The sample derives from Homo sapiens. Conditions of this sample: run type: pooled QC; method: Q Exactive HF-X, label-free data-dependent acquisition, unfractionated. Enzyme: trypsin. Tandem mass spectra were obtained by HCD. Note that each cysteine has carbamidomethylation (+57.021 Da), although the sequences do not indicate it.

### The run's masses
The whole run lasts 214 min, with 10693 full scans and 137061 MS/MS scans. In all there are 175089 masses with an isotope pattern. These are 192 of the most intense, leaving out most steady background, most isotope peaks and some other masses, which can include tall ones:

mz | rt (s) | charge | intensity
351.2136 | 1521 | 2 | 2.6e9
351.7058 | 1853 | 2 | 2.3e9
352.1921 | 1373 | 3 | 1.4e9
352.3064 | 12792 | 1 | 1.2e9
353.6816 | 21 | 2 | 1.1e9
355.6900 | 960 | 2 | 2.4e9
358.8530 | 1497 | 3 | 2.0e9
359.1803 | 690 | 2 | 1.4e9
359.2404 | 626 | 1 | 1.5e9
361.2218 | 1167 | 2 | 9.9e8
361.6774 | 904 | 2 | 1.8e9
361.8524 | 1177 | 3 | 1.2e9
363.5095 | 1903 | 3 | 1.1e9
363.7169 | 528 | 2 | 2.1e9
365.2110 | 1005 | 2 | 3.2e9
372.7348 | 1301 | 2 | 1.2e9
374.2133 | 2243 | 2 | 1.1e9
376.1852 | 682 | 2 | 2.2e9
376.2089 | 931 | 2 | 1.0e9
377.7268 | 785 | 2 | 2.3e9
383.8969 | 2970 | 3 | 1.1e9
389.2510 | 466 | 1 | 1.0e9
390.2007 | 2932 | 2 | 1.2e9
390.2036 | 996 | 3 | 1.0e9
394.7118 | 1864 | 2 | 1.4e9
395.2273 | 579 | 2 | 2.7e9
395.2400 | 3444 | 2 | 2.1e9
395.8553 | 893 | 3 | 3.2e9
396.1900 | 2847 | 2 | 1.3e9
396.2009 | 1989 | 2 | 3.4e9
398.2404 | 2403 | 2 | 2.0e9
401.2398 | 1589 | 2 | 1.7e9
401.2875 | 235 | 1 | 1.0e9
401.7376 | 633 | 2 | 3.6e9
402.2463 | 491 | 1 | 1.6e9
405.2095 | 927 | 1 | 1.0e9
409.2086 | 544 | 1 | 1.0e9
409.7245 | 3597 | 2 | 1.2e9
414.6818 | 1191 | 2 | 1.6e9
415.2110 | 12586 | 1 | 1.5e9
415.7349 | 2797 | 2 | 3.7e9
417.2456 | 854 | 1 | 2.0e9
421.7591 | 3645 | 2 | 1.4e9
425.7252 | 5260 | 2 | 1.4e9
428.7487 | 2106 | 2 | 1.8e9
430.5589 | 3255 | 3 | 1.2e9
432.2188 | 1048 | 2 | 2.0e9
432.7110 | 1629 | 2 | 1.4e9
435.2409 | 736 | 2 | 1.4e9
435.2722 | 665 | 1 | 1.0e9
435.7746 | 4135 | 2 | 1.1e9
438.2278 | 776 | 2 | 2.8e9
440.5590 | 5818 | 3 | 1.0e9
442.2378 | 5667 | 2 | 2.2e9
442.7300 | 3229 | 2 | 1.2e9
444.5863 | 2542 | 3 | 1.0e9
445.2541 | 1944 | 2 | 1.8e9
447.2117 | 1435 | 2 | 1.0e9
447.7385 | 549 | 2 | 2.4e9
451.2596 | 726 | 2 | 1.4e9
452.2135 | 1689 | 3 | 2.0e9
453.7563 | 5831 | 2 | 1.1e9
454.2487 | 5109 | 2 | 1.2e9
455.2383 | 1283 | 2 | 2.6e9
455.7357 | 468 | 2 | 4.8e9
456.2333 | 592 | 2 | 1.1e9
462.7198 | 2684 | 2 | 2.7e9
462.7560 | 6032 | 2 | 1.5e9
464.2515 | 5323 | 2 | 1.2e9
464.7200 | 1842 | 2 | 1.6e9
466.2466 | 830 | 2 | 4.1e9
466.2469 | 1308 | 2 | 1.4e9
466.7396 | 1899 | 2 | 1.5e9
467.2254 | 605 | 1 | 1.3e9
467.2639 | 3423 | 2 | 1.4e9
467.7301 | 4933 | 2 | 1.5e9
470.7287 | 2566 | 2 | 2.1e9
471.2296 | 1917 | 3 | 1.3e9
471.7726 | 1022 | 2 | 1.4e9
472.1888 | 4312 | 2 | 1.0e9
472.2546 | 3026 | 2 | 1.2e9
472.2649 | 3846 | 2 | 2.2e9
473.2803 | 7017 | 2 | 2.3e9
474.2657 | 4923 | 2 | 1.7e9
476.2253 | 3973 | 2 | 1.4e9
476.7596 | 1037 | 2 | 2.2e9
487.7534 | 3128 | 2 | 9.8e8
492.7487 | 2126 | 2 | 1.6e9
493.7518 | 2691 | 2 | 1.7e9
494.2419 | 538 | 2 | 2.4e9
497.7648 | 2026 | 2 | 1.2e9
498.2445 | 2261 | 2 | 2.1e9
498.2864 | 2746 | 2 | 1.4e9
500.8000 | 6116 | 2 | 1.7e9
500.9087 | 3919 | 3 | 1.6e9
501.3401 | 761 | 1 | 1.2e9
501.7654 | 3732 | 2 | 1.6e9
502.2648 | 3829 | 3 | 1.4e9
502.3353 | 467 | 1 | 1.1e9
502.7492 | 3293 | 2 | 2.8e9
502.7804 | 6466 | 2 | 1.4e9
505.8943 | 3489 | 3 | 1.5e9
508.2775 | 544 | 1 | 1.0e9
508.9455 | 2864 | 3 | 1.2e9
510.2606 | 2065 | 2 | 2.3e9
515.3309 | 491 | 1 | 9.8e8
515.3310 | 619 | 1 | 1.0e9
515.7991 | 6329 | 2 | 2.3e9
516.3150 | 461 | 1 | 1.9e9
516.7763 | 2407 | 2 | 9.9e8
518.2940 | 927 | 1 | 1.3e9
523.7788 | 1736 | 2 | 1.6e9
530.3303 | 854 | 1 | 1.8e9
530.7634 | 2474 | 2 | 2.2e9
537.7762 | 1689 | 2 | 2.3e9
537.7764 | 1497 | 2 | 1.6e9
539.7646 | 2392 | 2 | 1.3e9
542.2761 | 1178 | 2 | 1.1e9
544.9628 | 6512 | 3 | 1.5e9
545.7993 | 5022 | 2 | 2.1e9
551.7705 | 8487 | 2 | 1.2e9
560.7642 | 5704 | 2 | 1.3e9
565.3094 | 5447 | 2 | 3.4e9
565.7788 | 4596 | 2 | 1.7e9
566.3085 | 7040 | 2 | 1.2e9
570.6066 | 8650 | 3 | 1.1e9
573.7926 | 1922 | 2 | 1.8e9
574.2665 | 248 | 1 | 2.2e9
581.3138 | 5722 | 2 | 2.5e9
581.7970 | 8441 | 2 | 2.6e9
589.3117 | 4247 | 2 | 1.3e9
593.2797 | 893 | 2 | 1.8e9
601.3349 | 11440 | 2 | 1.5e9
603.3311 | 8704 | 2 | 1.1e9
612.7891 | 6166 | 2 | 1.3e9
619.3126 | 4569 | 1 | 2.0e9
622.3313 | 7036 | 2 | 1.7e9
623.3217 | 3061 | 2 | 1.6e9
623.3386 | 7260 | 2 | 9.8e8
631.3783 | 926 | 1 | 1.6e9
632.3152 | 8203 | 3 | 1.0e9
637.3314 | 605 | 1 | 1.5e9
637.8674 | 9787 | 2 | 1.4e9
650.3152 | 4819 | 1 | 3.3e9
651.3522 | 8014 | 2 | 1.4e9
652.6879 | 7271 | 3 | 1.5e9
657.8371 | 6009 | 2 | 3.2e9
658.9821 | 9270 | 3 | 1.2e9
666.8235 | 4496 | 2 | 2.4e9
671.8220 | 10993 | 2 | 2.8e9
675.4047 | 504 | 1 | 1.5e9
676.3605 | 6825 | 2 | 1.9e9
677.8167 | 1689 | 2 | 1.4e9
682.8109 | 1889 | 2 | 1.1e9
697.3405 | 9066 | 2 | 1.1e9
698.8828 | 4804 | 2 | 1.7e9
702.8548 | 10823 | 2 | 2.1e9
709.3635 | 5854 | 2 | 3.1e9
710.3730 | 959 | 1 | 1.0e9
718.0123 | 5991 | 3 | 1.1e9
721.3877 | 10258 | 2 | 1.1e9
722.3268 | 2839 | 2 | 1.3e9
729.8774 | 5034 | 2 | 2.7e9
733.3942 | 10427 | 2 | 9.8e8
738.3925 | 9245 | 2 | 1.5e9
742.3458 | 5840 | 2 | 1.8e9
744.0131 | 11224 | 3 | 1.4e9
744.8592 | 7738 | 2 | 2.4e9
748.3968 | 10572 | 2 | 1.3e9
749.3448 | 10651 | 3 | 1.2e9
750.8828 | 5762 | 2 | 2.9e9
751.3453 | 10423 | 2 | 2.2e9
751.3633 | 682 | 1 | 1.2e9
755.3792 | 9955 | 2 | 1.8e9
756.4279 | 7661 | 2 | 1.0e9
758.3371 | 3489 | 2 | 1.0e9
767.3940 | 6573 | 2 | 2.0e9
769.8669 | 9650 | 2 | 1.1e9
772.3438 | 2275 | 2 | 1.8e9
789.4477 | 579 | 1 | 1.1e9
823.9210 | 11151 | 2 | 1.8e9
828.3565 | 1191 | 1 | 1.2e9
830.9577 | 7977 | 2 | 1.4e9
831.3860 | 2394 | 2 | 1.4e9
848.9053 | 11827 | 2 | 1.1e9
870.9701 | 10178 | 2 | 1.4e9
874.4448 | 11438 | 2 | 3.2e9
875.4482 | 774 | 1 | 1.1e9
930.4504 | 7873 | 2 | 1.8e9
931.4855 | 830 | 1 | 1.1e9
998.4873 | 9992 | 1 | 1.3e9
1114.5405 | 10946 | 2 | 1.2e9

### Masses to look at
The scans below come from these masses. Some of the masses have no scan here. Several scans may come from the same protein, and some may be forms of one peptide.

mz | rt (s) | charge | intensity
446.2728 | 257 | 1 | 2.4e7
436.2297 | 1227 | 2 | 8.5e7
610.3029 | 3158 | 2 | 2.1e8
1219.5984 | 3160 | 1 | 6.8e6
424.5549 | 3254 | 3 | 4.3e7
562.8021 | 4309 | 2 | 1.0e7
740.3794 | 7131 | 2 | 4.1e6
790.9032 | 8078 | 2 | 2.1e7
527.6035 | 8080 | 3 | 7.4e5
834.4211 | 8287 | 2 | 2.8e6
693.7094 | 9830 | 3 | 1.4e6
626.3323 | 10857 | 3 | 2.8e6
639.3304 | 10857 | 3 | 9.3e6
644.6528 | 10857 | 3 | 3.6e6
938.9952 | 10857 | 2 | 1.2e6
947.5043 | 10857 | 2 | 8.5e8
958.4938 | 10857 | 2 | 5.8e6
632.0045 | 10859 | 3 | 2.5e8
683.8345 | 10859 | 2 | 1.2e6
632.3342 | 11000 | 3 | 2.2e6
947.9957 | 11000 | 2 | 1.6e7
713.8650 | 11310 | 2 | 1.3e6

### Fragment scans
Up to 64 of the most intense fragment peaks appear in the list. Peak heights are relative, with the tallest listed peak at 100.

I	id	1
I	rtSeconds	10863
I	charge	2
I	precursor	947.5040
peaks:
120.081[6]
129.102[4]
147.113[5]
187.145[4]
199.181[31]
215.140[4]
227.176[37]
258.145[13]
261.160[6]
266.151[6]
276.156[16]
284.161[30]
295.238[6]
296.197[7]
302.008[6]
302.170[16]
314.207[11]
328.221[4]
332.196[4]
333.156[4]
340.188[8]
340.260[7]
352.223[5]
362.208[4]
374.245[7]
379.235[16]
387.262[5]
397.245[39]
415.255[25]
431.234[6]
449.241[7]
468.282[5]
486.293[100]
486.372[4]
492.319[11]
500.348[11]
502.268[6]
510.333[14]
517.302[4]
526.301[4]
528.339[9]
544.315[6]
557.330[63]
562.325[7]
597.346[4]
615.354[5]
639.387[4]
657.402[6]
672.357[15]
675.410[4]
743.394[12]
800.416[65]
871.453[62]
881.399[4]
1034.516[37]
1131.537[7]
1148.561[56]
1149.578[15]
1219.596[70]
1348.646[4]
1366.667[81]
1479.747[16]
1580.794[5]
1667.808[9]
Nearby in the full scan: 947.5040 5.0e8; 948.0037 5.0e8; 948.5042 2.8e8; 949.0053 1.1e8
Proposed sequence: LLSTLFANYAGADAPIEK
Reliability: secure, 99%
Protein: Myosin-7 (MYH7, P12883)
Fragment assignments: 120.081 is immonium F; 129.102 is y(1)-H2O; 147.113 is y(1); 187.145 is internal TL-CO; 199.181 is a(2); 215.140 is internal TL; 227.176 is b(2); 258.145 is y(2)-H2O; 261.160 is internal LF; 276.156 is y(2); 284.161 is internal LST-H2O; 296.197 is b(3)-H2O; 302.170 is internal LST; 314.207 is b(3); 332.196 is internal LFA; 333.156 is internal FAN; 340.188 is internal PIE; 362.208 is internal TLF; 387.262 is a(4); 397.245 is b(4)-H2O; 415.255 is b(4); 449.241 is internal STLF; 468.282 is y(4)-H2O; 486.293 is y(4); 500.348 is a(5); 510.333 is b(5)-H2O; 528.339 is b(5); 557.330 is y(5); 657.402 is b(6)-H2O; 672.357 is y(6); 675.410 is b(6); 743.394 is y(7); 800.416 is y(8); 871.453 is y(9); 1034.516 is y(10); 1131.537 is y(11)-NH3; 1148.561 is y(11); 1219.596 is y(12); 1348.646 is y(13)-H2O; 1366.667 is y(13); 1479.747 is y(14); 1580.794 is y(15)

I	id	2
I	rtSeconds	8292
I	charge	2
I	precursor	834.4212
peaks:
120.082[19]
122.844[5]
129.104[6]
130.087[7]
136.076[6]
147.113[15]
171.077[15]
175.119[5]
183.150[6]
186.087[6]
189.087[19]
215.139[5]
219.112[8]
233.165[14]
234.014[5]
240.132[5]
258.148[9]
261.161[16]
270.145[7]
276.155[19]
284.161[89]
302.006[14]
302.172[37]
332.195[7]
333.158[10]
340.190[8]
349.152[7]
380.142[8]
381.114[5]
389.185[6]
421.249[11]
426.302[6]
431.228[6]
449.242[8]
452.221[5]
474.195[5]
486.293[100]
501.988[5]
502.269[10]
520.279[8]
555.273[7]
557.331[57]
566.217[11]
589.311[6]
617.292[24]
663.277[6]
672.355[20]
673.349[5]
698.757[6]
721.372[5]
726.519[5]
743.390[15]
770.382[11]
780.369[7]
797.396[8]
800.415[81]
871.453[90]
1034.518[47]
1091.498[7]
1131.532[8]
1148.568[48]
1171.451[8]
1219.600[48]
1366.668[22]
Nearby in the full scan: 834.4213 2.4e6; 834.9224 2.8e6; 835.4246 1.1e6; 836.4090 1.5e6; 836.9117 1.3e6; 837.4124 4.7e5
Relative to scan 1, this peptide measures about 226.17 Da lighter. The peaks in common include that scan's y(6), y(7), y(8), y(9), y(10), y(11), y(12) and y(13). Moved by the same mass: scan 1's b(4) to 189.087 (b(2) here), b(5) to 302.172 (b(3) here), b(6) to 449.242 (b(4) here).
Proposed sequence: STLFANYAGADAPIEK
Reliability: secure, 99%
Protein: Myosin-7 (MYH7, P12883)
Fragment assignments: 120.082 is immonium F; 129.104 is y(1)-H2O; 130.087 is y(1)-NH3; 136.076 is immonium Y; 147.113 is y(1); 171.077 is b(2)-H2O; 186.087 is internal AN; 189.087 is b(2); 215.139 is internal TL; 219.112 is internal FA; 233.165 is internal LF-CO; 258.148 is y(2)-H2O; 261.161 is internal LF; 276.155 is y(2); 284.161 is b(3)-H2O; 302.172 is b(3); 333.158 is internal FAN; 340.190 is internal PIE; 349.152 is internal ANY; 421.249 is a(4); 431.228 is b(4)-H2O; 449.242 is b(4); 486.293 is y(4); 502.269 is b(5)-H2O; 520.279 is b(5); 557.331 is y(5); 617.292 is b(6)-NH3; 672.355 is y(6); 743.390 is y(7); 800.415 is y(8); 871.453 is y(9); 1034.518 is y(10); 1131.532 is y(11)-NH3; 1148.568 is y(11); 1219.600 is y(12); 1366.668 is y(13)

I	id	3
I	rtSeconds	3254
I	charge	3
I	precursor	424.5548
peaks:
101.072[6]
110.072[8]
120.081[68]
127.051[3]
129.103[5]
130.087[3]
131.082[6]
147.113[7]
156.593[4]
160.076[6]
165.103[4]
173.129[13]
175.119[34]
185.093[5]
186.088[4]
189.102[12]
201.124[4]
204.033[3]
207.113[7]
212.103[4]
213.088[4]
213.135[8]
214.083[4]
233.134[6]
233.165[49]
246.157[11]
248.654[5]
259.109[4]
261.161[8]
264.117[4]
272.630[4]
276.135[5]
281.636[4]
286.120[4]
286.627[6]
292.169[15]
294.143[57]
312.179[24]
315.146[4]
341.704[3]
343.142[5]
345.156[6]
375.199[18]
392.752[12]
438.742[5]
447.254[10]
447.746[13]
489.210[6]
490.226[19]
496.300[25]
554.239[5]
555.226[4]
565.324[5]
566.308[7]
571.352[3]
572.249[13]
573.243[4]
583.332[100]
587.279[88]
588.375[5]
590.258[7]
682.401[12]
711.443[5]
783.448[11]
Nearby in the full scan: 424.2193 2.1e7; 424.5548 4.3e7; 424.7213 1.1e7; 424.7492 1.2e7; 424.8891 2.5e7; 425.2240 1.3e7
Proposed sequence: GS[-18.0106]SFQTVSALHR
Reliability: uncertain, 55%
Alternatives: GSS[-18.0106]FQTVSALHR (outside chance, 30%)
Protein: Myosin-7 (MYH7, P12883) (or a close relative), if the peptide is right
Fragment assignments (top candidate): 101.072 is immonium Q; 110.072 is immonium H; 120.081 is immonium F; 127.051 is b(2); 156.593 is y(2)++; 173.129 is internal TV-CO; 175.119 is y(1); 186.088 is a(3); 201.124 is internal TV; 213.135 is y(3)++; 214.083 is b(3); 248.654 is y(4)++; 276.135 is internal FQ; 292.169 is y(5)++; 312.179 is y(2); 341.704 is y(6)++; 343.142 is b(4)-H2O; 447.254 is y(8)-H2O++; 447.746 is y(8)-NH3++; 489.210 is b(5); 496.300 is y(4); 565.324 is y(5)-H2O; 566.308 is y(5)-NH3; 572.249 is b(6)-H2O; 583.332 is y(5); 590.258 is b(6); 682.401 is y(6); 783.448 is y(7)

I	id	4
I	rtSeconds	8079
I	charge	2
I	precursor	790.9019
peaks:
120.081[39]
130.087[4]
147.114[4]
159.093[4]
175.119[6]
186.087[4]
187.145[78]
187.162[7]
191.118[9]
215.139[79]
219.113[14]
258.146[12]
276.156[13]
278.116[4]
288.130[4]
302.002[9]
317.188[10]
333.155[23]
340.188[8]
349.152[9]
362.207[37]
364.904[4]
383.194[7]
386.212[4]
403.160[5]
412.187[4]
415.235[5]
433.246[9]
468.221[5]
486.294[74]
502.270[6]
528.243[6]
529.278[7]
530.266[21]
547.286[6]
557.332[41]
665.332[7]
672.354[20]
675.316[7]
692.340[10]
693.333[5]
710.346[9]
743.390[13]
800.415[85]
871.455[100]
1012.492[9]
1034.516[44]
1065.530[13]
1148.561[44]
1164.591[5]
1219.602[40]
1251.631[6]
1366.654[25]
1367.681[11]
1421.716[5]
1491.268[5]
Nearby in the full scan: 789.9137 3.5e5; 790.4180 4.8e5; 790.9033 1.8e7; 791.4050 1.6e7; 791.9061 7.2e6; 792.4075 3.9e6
Relative to scan 2, this peptide measures about 87.04 Da lighter. The peaks in common include that scan's y(6), y(7), y(8), y(9), y(10), y(11), y(12) and y(13). Moved by the same mass: that scan's b(3) to 215.139 (b(2) here), b(4) to 362.207 (b(3) here), b(5) to 433.246 (b(4) here).
Proposed sequence: TLFANYAGADAPIEK
Reliability: secure, 99%
Protein: Myosin-7 (MYH7, P12883)
Fragment assignments: 120.081 is immonium F; 130.087 is y(1)-NH3; 147.114 is y(1); 186.087 is internal AN; 187.145 is a(2); 191.118 is internal FA-CO; 215.139 is b(2); 219.113 is internal FA; 258.146 is y(2)-H2O; 276.156 is y(2); 278.116 is internal NY; 333.155 is internal FAN; 340.188 is internal PIE; 349.152 is internal ANY; 362.207 is b(3); 415.235 is b(4)-H2O; 433.246 is b(4); 486.294 is y(4); 529.278 is b(5)-H2O; 530.266 is b(5)-NH3; 547.286 is b(5); 557.332 is y(5); 672.354 is y(6); 675.316 is y(13)-NH3++; 692.340 is b(6)-H2O; 693.333 is b(6)-NH3; 710.346 is b(6); 743.390 is y(7); 800.415 is y(8); 871.455 is y(9); 1034.516 is y(10); 1148.561 is y(11); 1219.602 is y(12); 1366.654 is y(13)

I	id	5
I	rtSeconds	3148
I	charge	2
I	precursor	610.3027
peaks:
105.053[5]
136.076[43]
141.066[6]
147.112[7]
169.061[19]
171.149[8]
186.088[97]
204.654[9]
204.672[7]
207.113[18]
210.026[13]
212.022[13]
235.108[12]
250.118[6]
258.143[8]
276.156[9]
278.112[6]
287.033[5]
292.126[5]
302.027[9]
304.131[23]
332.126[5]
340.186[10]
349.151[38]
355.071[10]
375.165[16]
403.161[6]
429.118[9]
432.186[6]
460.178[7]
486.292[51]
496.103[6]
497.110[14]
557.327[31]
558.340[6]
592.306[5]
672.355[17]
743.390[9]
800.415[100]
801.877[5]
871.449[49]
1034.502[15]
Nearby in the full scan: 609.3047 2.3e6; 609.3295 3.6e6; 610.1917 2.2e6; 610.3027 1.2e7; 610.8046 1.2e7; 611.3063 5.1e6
Compared with scan 4, the neutral mass is about 361.20 Da lighter. The peaks in common include that scan's y(2), y(4), y(5), y(6), y(7), y(8), y(9) and y(10). Moved by the same mass: scan 4's b(5) to 186.088 (b(2) here), b(6) to 349.151 (b(3) here).
Proposed sequence: ANYAGADAPIEK
Reliability: secure, 99%
Protein: Myosin-7 (MYH7, P12883)
Fragment assignments: 136.076 is immonium Y; 147.112 is y(1); 169.061 is b(2)-NH3; 186.088 is b(2); 207.113 is internal YA-CO; 235.108 is internal YA; 250.118 is internal NY-CO; 258.143 is y(2)-H2O; 276.156 is y(2); 278.112 is internal NY; 292.126 is internal YAG; 332.126 is b(3)-NH3; 340.186 is internal PIE; 349.151 is b(3); 403.161 is b(4)-NH3; 460.178 is b(5)-NH3; 486.292 is y(4); 557.327 is y(5); 672.355 is y(6); 743.390 is y(7); 800.415 is y(8); 871.449 is y(9); 1034.502 is y(10)

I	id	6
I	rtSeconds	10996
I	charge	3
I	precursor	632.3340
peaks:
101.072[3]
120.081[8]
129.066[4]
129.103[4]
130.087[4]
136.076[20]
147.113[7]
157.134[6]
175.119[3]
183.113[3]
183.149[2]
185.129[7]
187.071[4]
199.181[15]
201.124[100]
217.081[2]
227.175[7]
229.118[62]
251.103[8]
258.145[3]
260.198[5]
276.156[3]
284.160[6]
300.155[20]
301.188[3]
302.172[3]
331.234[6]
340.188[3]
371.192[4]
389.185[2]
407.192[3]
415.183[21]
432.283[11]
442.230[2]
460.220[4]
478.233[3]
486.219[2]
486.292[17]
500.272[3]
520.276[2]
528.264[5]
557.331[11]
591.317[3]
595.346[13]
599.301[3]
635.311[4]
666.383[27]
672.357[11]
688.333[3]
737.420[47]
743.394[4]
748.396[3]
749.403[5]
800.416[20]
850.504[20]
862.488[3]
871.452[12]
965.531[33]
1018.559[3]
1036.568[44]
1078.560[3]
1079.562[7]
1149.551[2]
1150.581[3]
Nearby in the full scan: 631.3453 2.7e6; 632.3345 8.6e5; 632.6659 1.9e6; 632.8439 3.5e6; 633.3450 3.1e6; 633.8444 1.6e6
Against scan 1, the neutral mass is about 0.99 Da heavier. Recurring here: that scan's y(1), y(2), y(4), y(5), y(6), y(7), y(8) and y(9). Moved by the same mass: that scan's y(11) to 1149.551.
Proposed sequence: LLSTLFAN[+0.9840]YAGADAPIEK
Reliability: probable, 95%
Protein: Myosin-7 (MYH7, P12883)
Fragment assignments: 120.081 is immonium F; 129.103 is y(1)-H2O; 130.087 is y(1)-NH3; 136.076 is immonium Y; 147.113 is y(1); 199.181 is a(2); 227.175 is b(2); 258.145 is y(2)-H2O; 276.156 is y(2); 284.160 is internal LST-H2O; 302.172 is internal LST; 340.188 is internal PIE; 486.292 is y(4); 557.331 is y(5); 672.357 is y(6); 743.394 is y(7); 800.416 is y(8); 871.452 is y(9); 1149.551 is y(11)

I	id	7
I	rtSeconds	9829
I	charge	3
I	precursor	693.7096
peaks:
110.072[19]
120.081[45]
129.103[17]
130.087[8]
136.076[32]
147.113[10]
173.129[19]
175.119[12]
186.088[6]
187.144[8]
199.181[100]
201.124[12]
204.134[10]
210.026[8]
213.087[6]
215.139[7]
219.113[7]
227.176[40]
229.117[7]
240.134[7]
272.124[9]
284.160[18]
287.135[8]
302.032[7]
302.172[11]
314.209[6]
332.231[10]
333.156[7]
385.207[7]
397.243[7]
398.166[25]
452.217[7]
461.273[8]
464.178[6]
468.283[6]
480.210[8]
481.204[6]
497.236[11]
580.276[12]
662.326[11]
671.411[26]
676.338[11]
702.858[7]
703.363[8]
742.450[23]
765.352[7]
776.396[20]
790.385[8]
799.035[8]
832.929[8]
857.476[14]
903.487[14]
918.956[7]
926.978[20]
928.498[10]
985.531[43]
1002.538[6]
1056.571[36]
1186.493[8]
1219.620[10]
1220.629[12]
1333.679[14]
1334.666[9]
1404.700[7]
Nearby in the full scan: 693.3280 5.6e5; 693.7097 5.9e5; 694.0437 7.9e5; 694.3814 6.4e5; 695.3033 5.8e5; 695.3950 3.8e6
Relative to scan 1, this peptide measures about 185.11 Da heavier. The peaks in common include that scan's b(2), b(3) and y(1). Moved by the same mass: scan 1's y(2) to 461.273 (y(4) here), y(4) to 671.411 (y(6) here), y(5) to 742.450 (y(7) here), y(6) to 857.476 (y(8) here), y(8) to 985.531 (y(10) here).
Proposed sequence: LLSTLFANYAGADAPIEKGK
Reliability: secure, 99%
Protein: Myosin-7 (MYH7, P12883)
Fragment assignments: 120.081 is immonium F; 129.103 is y(1)-H2O; 130.087 is y(1)-NH3; 136.076 is immonium Y; 147.113 is y(1); 173.129 is internal LS-CO; 186.088 is internal AN; 187.144 is internal TL-CO; 199.181 is a(2); 201.124 is internal LS; 204.134 is y(2); 215.139 is internal TL; 219.113 is internal FA; 227.176 is b(2); 284.160 is internal LST-H2O; 302.172 is internal LST; 314.209 is b(3); 332.231 is y(3); 333.156 is internal FAN; 397.243 is b(4)-H2O; 461.273 is y(4); 468.283 is internal PIEK; 671.411 is y(6); 702.858 is y(14)++; 703.363 is y(14)++ isotope; 742.450 is y(7); 776.396 is y(15)++; 832.929 is y(16)++; 857.476 is y(8); 926.978 is y(18)++; 985.531 is y(10); 1056.571 is y(11); 1333.679 is y(13); 1404.700 is y(14)

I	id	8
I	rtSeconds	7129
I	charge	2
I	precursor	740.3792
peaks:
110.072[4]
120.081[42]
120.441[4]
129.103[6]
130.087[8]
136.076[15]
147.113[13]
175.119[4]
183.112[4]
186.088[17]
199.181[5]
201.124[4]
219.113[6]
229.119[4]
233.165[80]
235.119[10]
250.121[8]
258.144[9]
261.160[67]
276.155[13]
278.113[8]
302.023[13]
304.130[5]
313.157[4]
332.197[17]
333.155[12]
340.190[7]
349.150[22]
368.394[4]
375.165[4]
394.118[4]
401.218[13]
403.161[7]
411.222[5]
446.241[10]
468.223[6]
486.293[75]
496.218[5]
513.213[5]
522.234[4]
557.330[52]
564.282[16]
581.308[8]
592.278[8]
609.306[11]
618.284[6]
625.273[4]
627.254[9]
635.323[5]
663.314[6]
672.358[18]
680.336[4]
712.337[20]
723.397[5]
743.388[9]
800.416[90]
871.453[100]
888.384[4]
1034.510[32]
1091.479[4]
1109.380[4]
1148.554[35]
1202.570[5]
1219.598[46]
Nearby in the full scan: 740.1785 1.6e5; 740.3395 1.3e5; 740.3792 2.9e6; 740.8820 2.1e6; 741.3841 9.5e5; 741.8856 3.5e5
Compared with scan 4, the neutral mass is about 101.05 Da lighter. Shared peaks include scan 4's y(5), y(6), y(7), y(8), y(9), y(10), y(11) and y(12). Moved by the same mass: scan 4's b(3) to 261.160 (b(2) here), b(4) to 332.197 (b(3) here), b(5) to 446.241 (b(4) here), b(6) to 609.306 (b(5) here).
Proposed sequence: LFANYAGADAPIEK
Reliability: secure, 99%
Protein: Myosin-7 (MYH7, P12883)
Fragment assignments: 120.081 is immonium F; 129.103 is y(1)-H2O; 130.087 is y(1)-NH3; 136.076 is immonium Y; 147.113 is y(1); 186.088 is internal AN; 219.113 is internal FA; 233.165 is a(2); 250.121 is internal NY-CO; 258.144 is y(2)-H2O; 261.160 is b(2); 276.155 is y(2); 278.113 is internal NY; 332.197 is b(3); 333.155 is internal FAN; 340.190 is internal PIE; 349.150 is internal ANY; 411.222 is internal APIE; 446.241 is b(4); 486.293 is y(4); 496.218 is internal FANY; 557.330 is y(5); 581.308 is a(5); 592.278 is b(5)-NH3; 609.306 is b(5); 663.314 is b(6)-NH3; 672.358 is y(6); 680.336 is b(6); 743.388 is y(7); 800.416 is y(8); 871.453 is y(9); 1034.510 is y(10); 1148.554 is y(11); 1202.570 is y(12)-NH3; 1219.598 is y(12)

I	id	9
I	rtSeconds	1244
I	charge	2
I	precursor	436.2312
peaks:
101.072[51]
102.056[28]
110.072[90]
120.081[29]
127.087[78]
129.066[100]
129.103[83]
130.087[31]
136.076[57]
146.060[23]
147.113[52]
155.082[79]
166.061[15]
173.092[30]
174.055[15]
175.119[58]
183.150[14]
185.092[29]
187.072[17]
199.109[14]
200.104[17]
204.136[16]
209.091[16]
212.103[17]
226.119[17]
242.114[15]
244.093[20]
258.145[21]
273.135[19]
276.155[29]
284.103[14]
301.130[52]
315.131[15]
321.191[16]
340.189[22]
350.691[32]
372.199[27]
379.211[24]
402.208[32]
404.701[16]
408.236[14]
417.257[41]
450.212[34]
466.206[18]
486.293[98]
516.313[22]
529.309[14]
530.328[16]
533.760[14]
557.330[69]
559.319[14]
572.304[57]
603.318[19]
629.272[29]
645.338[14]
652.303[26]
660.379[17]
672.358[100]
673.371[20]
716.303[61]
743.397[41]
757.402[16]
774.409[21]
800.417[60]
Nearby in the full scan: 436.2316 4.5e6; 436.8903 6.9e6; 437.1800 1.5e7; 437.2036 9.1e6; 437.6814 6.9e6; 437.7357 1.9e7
Against scan 5, this peptide measures about 348.14 Da lighter. The peaks in common include that scan's y(1), y(2), y(4), y(5), y(6), y(7) and y(8).
Proposed sequence: AGADAPIEK
Reliability: secure, 99%
Protein: Myosin-7 (MYH7, P12883)
Fragment assignments: 101.072 is a(2); 102.056 is immonium E; 129.066 is b(2); 129.103 is y(1)-H2O; 130.087 is y(1)-NH3; 147.113 is y(1); 200.104 is b(3); 244.093 is internal GAD; 258.145 is y(2)-H2O; 276.155 is y(2); 315.131 is b(4); 340.189 is internal PIE; 372.199 is y(7)++; 486.293 is y(4); 557.330 is y(5); 672.358 is y(6); 743.397 is y(7); 800.417 is y(8)

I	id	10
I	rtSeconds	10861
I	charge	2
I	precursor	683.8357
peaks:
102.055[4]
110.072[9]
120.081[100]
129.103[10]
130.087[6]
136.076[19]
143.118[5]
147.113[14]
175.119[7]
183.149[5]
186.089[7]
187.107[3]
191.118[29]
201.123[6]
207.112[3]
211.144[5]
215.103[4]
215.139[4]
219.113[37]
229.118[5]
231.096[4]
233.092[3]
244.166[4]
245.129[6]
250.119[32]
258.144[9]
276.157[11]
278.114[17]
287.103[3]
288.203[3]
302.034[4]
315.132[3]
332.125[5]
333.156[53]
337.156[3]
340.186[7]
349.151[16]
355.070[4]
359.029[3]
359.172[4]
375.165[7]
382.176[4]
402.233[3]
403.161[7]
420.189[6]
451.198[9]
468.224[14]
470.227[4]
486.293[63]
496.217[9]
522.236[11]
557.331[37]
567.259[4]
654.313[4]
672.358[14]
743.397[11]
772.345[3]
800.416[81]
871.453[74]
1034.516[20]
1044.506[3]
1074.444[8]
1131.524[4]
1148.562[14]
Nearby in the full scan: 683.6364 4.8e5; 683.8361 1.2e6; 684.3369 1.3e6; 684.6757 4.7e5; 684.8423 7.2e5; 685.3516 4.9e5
Relative to scan 8, the neutral mass is about 113.09 Da lighter. The peaks in common include scan 8's y(4), y(5), y(6), y(7), y(8), y(9), y(10) and y(11). Shifted by that mass: that scan's b(3) to 219.113 (b(2) here), b(4) to 333.156 (b(3) here), b(5) to 496.217 (b(4) here), b(6) to 567.259 (b(5) here).
Proposed sequence: FANYAGADAPIEK
Reliability: secure, 99%
Protein: Myosin-7 (MYH7, P12883)
Fragment assignments: 102.055 is immonium E; 120.081 is immonium F; 129.103 is y(1)-H2O; 130.087 is y(1)-NH3; 136.076 is immonium Y; 147.113 is y(1); 183.149 is internal PI-CO; 186.089 is internal AN; 191.118 is a(2); 211.144 is internal PI; 219.113 is b(2); 250.119 is internal NY-CO; 258.144 is y(2)-H2O; 276.157 is y(2); 278.114 is internal NY; 315.132 is internal AGAD; 333.156 is b(3); 340.186 is internal PIE; 349.151 is internal ANY; 420.189 is internal ANYA; 468.224 is a(4); 486.293 is y(4); 496.217 is b(4); 557.331 is y(5); 567.259 is b(5); 672.358 is y(6); 743.397 is y(7); 800.416 is y(8); 871.453 is y(9); 1034.516 is y(10); 1131.524 is y(11)-NH3; 1148.562 is y(11)

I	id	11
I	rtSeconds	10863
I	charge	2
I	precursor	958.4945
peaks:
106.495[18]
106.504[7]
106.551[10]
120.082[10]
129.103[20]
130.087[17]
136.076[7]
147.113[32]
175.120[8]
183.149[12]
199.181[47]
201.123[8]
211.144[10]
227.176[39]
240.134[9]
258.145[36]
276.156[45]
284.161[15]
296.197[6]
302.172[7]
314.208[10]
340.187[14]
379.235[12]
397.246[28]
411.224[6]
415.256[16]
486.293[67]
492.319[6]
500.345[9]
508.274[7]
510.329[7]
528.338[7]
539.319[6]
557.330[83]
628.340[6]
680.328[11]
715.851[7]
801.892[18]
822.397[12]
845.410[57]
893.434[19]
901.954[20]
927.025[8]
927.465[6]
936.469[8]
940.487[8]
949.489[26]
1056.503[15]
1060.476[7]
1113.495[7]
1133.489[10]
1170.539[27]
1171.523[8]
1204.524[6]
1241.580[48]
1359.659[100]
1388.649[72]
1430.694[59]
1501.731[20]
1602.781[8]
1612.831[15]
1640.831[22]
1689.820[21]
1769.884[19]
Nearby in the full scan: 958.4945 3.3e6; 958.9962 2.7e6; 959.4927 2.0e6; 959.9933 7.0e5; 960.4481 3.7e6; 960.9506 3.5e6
Compared with scan 1, this peptide measures about 21.98 Da heavier. Shared peaks include scan 1's b(2), b(3), b(4), b(5), y(1), y(2), y(4) and y(5). Moved by the same mass: scan 1's y(8) to 822.397, y(9) to 893.434, y(10) to 1056.503, y(11) to 1170.539, y(12) to 1241.580.
Proposed sequence: LLSTLFANYAGADAPIEK plus a sodium ion in place of a proton (+21.982 Da), site not determined
Reliability: probable, 90%
Protein: Myosin-7 (MYH7, P12883)
Fragment assignments: 120.082 is immonium F; 129.103 is y(1)-H2O; 130.087 is y(1)-NH3; 136.076 is immonium Y; 147.113 is y(1); 183.149 is internal PI-CO; 199.181 is a(2); 201.123 is internal LS; 211.144 is internal PI; 227.176 is b(2); 258.145 is y(2)-H2O; 276.156 is y(2); 284.161 is internal LST-H2O; 296.197 is b(3)-H2O; 302.172 is internal LST; 314.208 is b(3); 340.187 is internal PIE; 397.246 is b(4)-H2O; 411.224 is internal APIE; 415.256 is b(4); 486.293 is y(4); 500.345 is a(5); 510.329 is b(5)-H2O; 528.338 is b(5); 539.319 is y(5)-H2O; 557.330 is y(5); 801.892 is y(15)++; 822.397 is y(8); 845.410 is y(16)++; 893.434 is y(9); 901.954 is y(17)++; 949.489 is precursor-H2O++; 1056.503 is y(10); 1170.539 is y(11); 1241.580 is y(12); 1359.659 is b(13); 1388.649 is y(13); 1430.694 is b(14); 1501.731 is y(14); 1602.781 is y(15); 1612.831 is a(16); 1640.831 is b(16); 1689.820 is y(16); 1769.884 is b(17)

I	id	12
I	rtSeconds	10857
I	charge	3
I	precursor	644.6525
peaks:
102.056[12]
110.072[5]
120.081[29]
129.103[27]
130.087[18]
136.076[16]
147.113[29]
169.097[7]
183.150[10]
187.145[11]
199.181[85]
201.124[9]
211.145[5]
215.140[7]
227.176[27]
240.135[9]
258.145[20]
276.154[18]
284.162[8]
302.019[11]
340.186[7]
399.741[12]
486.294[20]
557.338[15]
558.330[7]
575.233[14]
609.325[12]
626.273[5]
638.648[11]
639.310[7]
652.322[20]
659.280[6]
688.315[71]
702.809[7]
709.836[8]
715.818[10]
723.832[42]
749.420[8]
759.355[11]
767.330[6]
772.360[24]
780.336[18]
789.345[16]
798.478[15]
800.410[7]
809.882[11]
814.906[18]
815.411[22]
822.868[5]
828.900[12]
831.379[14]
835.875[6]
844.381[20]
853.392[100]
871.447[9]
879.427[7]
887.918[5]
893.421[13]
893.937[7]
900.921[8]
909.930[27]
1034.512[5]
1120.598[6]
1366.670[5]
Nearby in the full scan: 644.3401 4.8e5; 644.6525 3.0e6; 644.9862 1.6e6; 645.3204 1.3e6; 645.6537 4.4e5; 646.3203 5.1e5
Proposed sequence: no reliable match

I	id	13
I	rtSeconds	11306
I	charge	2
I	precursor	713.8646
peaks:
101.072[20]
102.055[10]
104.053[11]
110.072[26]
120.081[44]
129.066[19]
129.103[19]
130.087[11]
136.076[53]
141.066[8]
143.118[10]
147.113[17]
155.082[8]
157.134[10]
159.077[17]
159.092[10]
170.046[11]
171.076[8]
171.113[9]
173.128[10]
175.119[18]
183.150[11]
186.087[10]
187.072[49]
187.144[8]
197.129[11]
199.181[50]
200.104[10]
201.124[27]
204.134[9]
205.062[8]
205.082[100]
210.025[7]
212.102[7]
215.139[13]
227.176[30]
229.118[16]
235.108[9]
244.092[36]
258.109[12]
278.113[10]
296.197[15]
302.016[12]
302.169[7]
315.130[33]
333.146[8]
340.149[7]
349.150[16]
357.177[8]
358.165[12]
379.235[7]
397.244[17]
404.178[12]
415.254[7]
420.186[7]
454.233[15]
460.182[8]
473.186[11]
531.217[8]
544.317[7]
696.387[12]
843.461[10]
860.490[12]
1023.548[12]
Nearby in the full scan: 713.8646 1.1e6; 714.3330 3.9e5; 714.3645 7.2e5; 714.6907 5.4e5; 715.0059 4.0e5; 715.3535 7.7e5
Compared with scan 1, this peptide measures about 467.28 Da lighter. The peaks in common include scan 1's b(2) and b(4). Moved by the same mass: that scan's y(6) to 205.082 (y(2) here), y(8) to 333.146 (y(4) here), y(9) to 404.178 (y(5) here).
Proposed sequence: LLSTLFANYAGADA
Reliability: probable, 90%
Protein: Myosin-7 (MYH7, P12883)
Fragment assignments: 101.072 is internal AG-CO; 120.081 is immonium F; 129.066 is internal AG; 136.076 is immonium Y; 173.128 is internal LS-CO; 186.087 is internal AN; 187.072 is y(2)-H2O; 187.144 is internal TL-CO; 197.129 is internal TL-H2O; 199.181 is a(2); 200.104 is internal AGA; 201.124 is internal LS; 205.082 is y(2); 215.139 is internal TL; 227.176 is b(2); 235.108 is internal YA; 244.092 is internal GAD; 258.109 is y(3)-H2O; 278.113 is internal NY; 296.197 is b(3)-H2O; 302.169 is internal LST; 315.130 is y(4)-H2O; 333.146 is y(4); 349.150 is internal ANY; 397.244 is b(4)-H2O; 404.178 is y(5); 415.254 is b(4); 420.186 is internal ANYA; 843.461 is b(8)-NH3; 860.490 is b(8); 1023.548 is b(9)

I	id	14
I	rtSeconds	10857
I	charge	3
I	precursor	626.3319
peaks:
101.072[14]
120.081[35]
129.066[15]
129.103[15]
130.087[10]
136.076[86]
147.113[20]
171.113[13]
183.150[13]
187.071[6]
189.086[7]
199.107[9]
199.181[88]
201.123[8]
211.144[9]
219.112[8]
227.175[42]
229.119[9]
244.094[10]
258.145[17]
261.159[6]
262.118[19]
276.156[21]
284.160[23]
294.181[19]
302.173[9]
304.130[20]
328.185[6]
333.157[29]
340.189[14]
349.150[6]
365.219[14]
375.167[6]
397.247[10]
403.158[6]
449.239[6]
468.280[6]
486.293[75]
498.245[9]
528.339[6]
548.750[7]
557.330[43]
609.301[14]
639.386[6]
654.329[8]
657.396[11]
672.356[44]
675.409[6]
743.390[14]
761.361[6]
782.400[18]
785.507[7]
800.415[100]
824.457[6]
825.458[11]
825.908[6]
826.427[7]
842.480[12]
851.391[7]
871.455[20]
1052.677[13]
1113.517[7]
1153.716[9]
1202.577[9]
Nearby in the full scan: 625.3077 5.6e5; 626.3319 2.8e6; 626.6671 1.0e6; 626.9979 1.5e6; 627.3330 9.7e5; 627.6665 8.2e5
Relative to scan 1, the neutral mass is about 17.02 Da lighter. Shared peaks include that scan's y(1), y(2), y(4), y(5), y(6), y(7), y(8) and y(9). Moved by the same mass: that scan's y(12) to 1202.577.
Proposed sequence: LLSTLFAN[-17.0265]YAGADAPIEK
Reliability: favoured, 70%
Protein: Myosin-7 (MYH7, P12883), if the peptide is right
Fragment assignments: 101.072 is internal AG-CO; 120.081 is immonium F; 129.066 is internal AG; 129.103 is y(1)-H2O; 130.087 is y(1)-NH3; 136.076 is immonium Y; 147.113 is y(1); 183.150 is internal PI-CO; 187.071 is internal AD; 189.086 is internal ST; 199.181 is a(2); 201.123 is internal LS; 211.144 is internal PI; 219.112 is internal FA; 227.175 is b(2); 244.094 is internal GAD; 258.145 is y(2)-H2O; 261.159 is internal LF; 276.156 is y(2); 284.160 is internal LST-H2O; 302.173 is internal LST; 340.189 is internal PIE; 397.247 is b(4)-H2O; 403.158 is internal AN[-17.0265]YA; 449.239 is internal STLF; 468.280 is y(4)-H2O; 486.293 is y(4); 528.339 is b(5); 557.330 is y(5); 657.396 is b(6)-H2O; 672.356 is y(6); 675.409 is b(6); 743.390 is y(7); 800.415 is y(8); 825.458 is b(8)-H2O; 825.908 is y(16)++; 826.427 is b(8)-NH3; 871.455 is y(9); 1113.517 is y(11)-H2O; 1202.577 is y(12)

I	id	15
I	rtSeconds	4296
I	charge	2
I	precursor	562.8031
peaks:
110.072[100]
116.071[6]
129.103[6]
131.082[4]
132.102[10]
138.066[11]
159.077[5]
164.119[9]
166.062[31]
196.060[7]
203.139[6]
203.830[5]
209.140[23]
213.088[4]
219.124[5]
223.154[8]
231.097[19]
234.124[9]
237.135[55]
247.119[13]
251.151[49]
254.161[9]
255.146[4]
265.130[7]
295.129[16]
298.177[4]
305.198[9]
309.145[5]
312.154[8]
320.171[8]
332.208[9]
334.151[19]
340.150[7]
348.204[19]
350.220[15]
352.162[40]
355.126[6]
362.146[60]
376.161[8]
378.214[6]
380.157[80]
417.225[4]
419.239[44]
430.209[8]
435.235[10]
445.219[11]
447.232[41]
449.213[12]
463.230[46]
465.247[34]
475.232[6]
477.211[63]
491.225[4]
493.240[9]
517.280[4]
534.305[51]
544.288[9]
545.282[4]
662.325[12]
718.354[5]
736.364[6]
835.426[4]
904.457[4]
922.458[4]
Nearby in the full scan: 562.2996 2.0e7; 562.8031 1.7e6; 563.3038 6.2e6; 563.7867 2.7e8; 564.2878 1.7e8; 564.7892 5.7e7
Proposed sequence: KGSSFQTVSAL
Reliability: uncertain, 55%
Protein: Myosin-7 (MYH7, P12883) (or a close relative), if the peptide is right
Fragment assignments: 132.102 is y(1); 203.139 is y(2); 255.146 is b(3)-H2O; 718.354 is b(7)-H2O; 736.364 is b(7); 835.426 is b(8); 904.457 is b(9)-H2O; 922.458 is b(9)

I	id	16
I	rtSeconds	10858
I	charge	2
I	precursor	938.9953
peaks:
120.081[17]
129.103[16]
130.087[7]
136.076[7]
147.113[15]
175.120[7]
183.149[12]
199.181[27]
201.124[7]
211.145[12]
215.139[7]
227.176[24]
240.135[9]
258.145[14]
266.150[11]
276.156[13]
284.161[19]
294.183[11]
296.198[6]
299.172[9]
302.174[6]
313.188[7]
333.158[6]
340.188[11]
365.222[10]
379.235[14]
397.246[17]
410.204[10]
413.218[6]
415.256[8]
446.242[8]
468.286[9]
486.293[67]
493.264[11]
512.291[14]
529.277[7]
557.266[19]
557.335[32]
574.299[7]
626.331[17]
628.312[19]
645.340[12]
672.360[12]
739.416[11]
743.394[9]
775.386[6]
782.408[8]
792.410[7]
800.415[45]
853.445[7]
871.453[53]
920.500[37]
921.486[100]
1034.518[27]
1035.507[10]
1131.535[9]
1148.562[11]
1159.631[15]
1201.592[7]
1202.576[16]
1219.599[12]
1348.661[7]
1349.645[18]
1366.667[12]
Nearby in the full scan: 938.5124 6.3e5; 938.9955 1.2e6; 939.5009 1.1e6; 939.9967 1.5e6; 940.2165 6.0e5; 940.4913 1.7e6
Proposed sequence: not identified

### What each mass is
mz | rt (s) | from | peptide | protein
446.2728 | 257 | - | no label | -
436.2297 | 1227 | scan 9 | AGADAPIEK | MYH7
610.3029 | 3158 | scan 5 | ANYAGADAPIEK | MYH7
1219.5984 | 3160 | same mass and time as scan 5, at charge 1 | ANYAGADAPIEK | MYH7
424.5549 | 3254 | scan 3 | GS[-18.0106]SFQTVSALHR (uncertain) | MYH7 (or a close relative), if the peptide is right
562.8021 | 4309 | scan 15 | KGSSFQTVSAL (uncertain) | MYH7 (or a close relative), if the peptide is right
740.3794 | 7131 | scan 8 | LFANYAGADAPIEK | MYH7
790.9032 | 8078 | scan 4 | TLFANYAGADAPIEK | MYH7
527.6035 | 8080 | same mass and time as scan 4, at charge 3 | TLFANYAGADAPIEK | MYH7
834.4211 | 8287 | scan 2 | STLFANYAGADAPIEK | MYH7
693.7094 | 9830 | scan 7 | LLSTLFANYAGADAPIEKGK | MYH7
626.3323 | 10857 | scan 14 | LLSTLFAN[-17.0265]YAGADAPIEK (uncertain) | MYH7, if the peptide is right
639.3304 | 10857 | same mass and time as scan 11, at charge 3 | LLSTLFANYAGADAPIEK with a sodium ion in place of a proton (+21.982 Da) (unlocalised) | MYH7
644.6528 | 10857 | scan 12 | no label | -
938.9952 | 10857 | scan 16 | no label | -
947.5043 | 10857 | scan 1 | LLSTLFANYAGADAPIEK | MYH7
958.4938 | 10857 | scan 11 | LLSTLFANYAGADAPIEK, carrying a sodium ion in place of a proton (+21.982 Da) at an undetermined site | MYH7
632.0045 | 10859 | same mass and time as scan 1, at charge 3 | LLSTLFANYAGADAPIEK | MYH7
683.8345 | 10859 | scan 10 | FANYAGADAPIEK | MYH7
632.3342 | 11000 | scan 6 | LLSTLFAN[+0.9840]YAGADAPIEK | MYH7
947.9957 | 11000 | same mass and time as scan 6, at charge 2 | LLSTLFAN[+0.9840]YAGADAPIEK | MYH7
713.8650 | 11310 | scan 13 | LLSTLFANYAGADA | MYH7

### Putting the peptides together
- Scans 1, 2, 4, 5, 6, 7, 8, 9, 10, 11 and 13: 9 peptides of Myosin-7 (MYH7, P12883). These scans cover residues 616-635 of its 1935 residues. Scans 3, 14 and 15 may belong here too.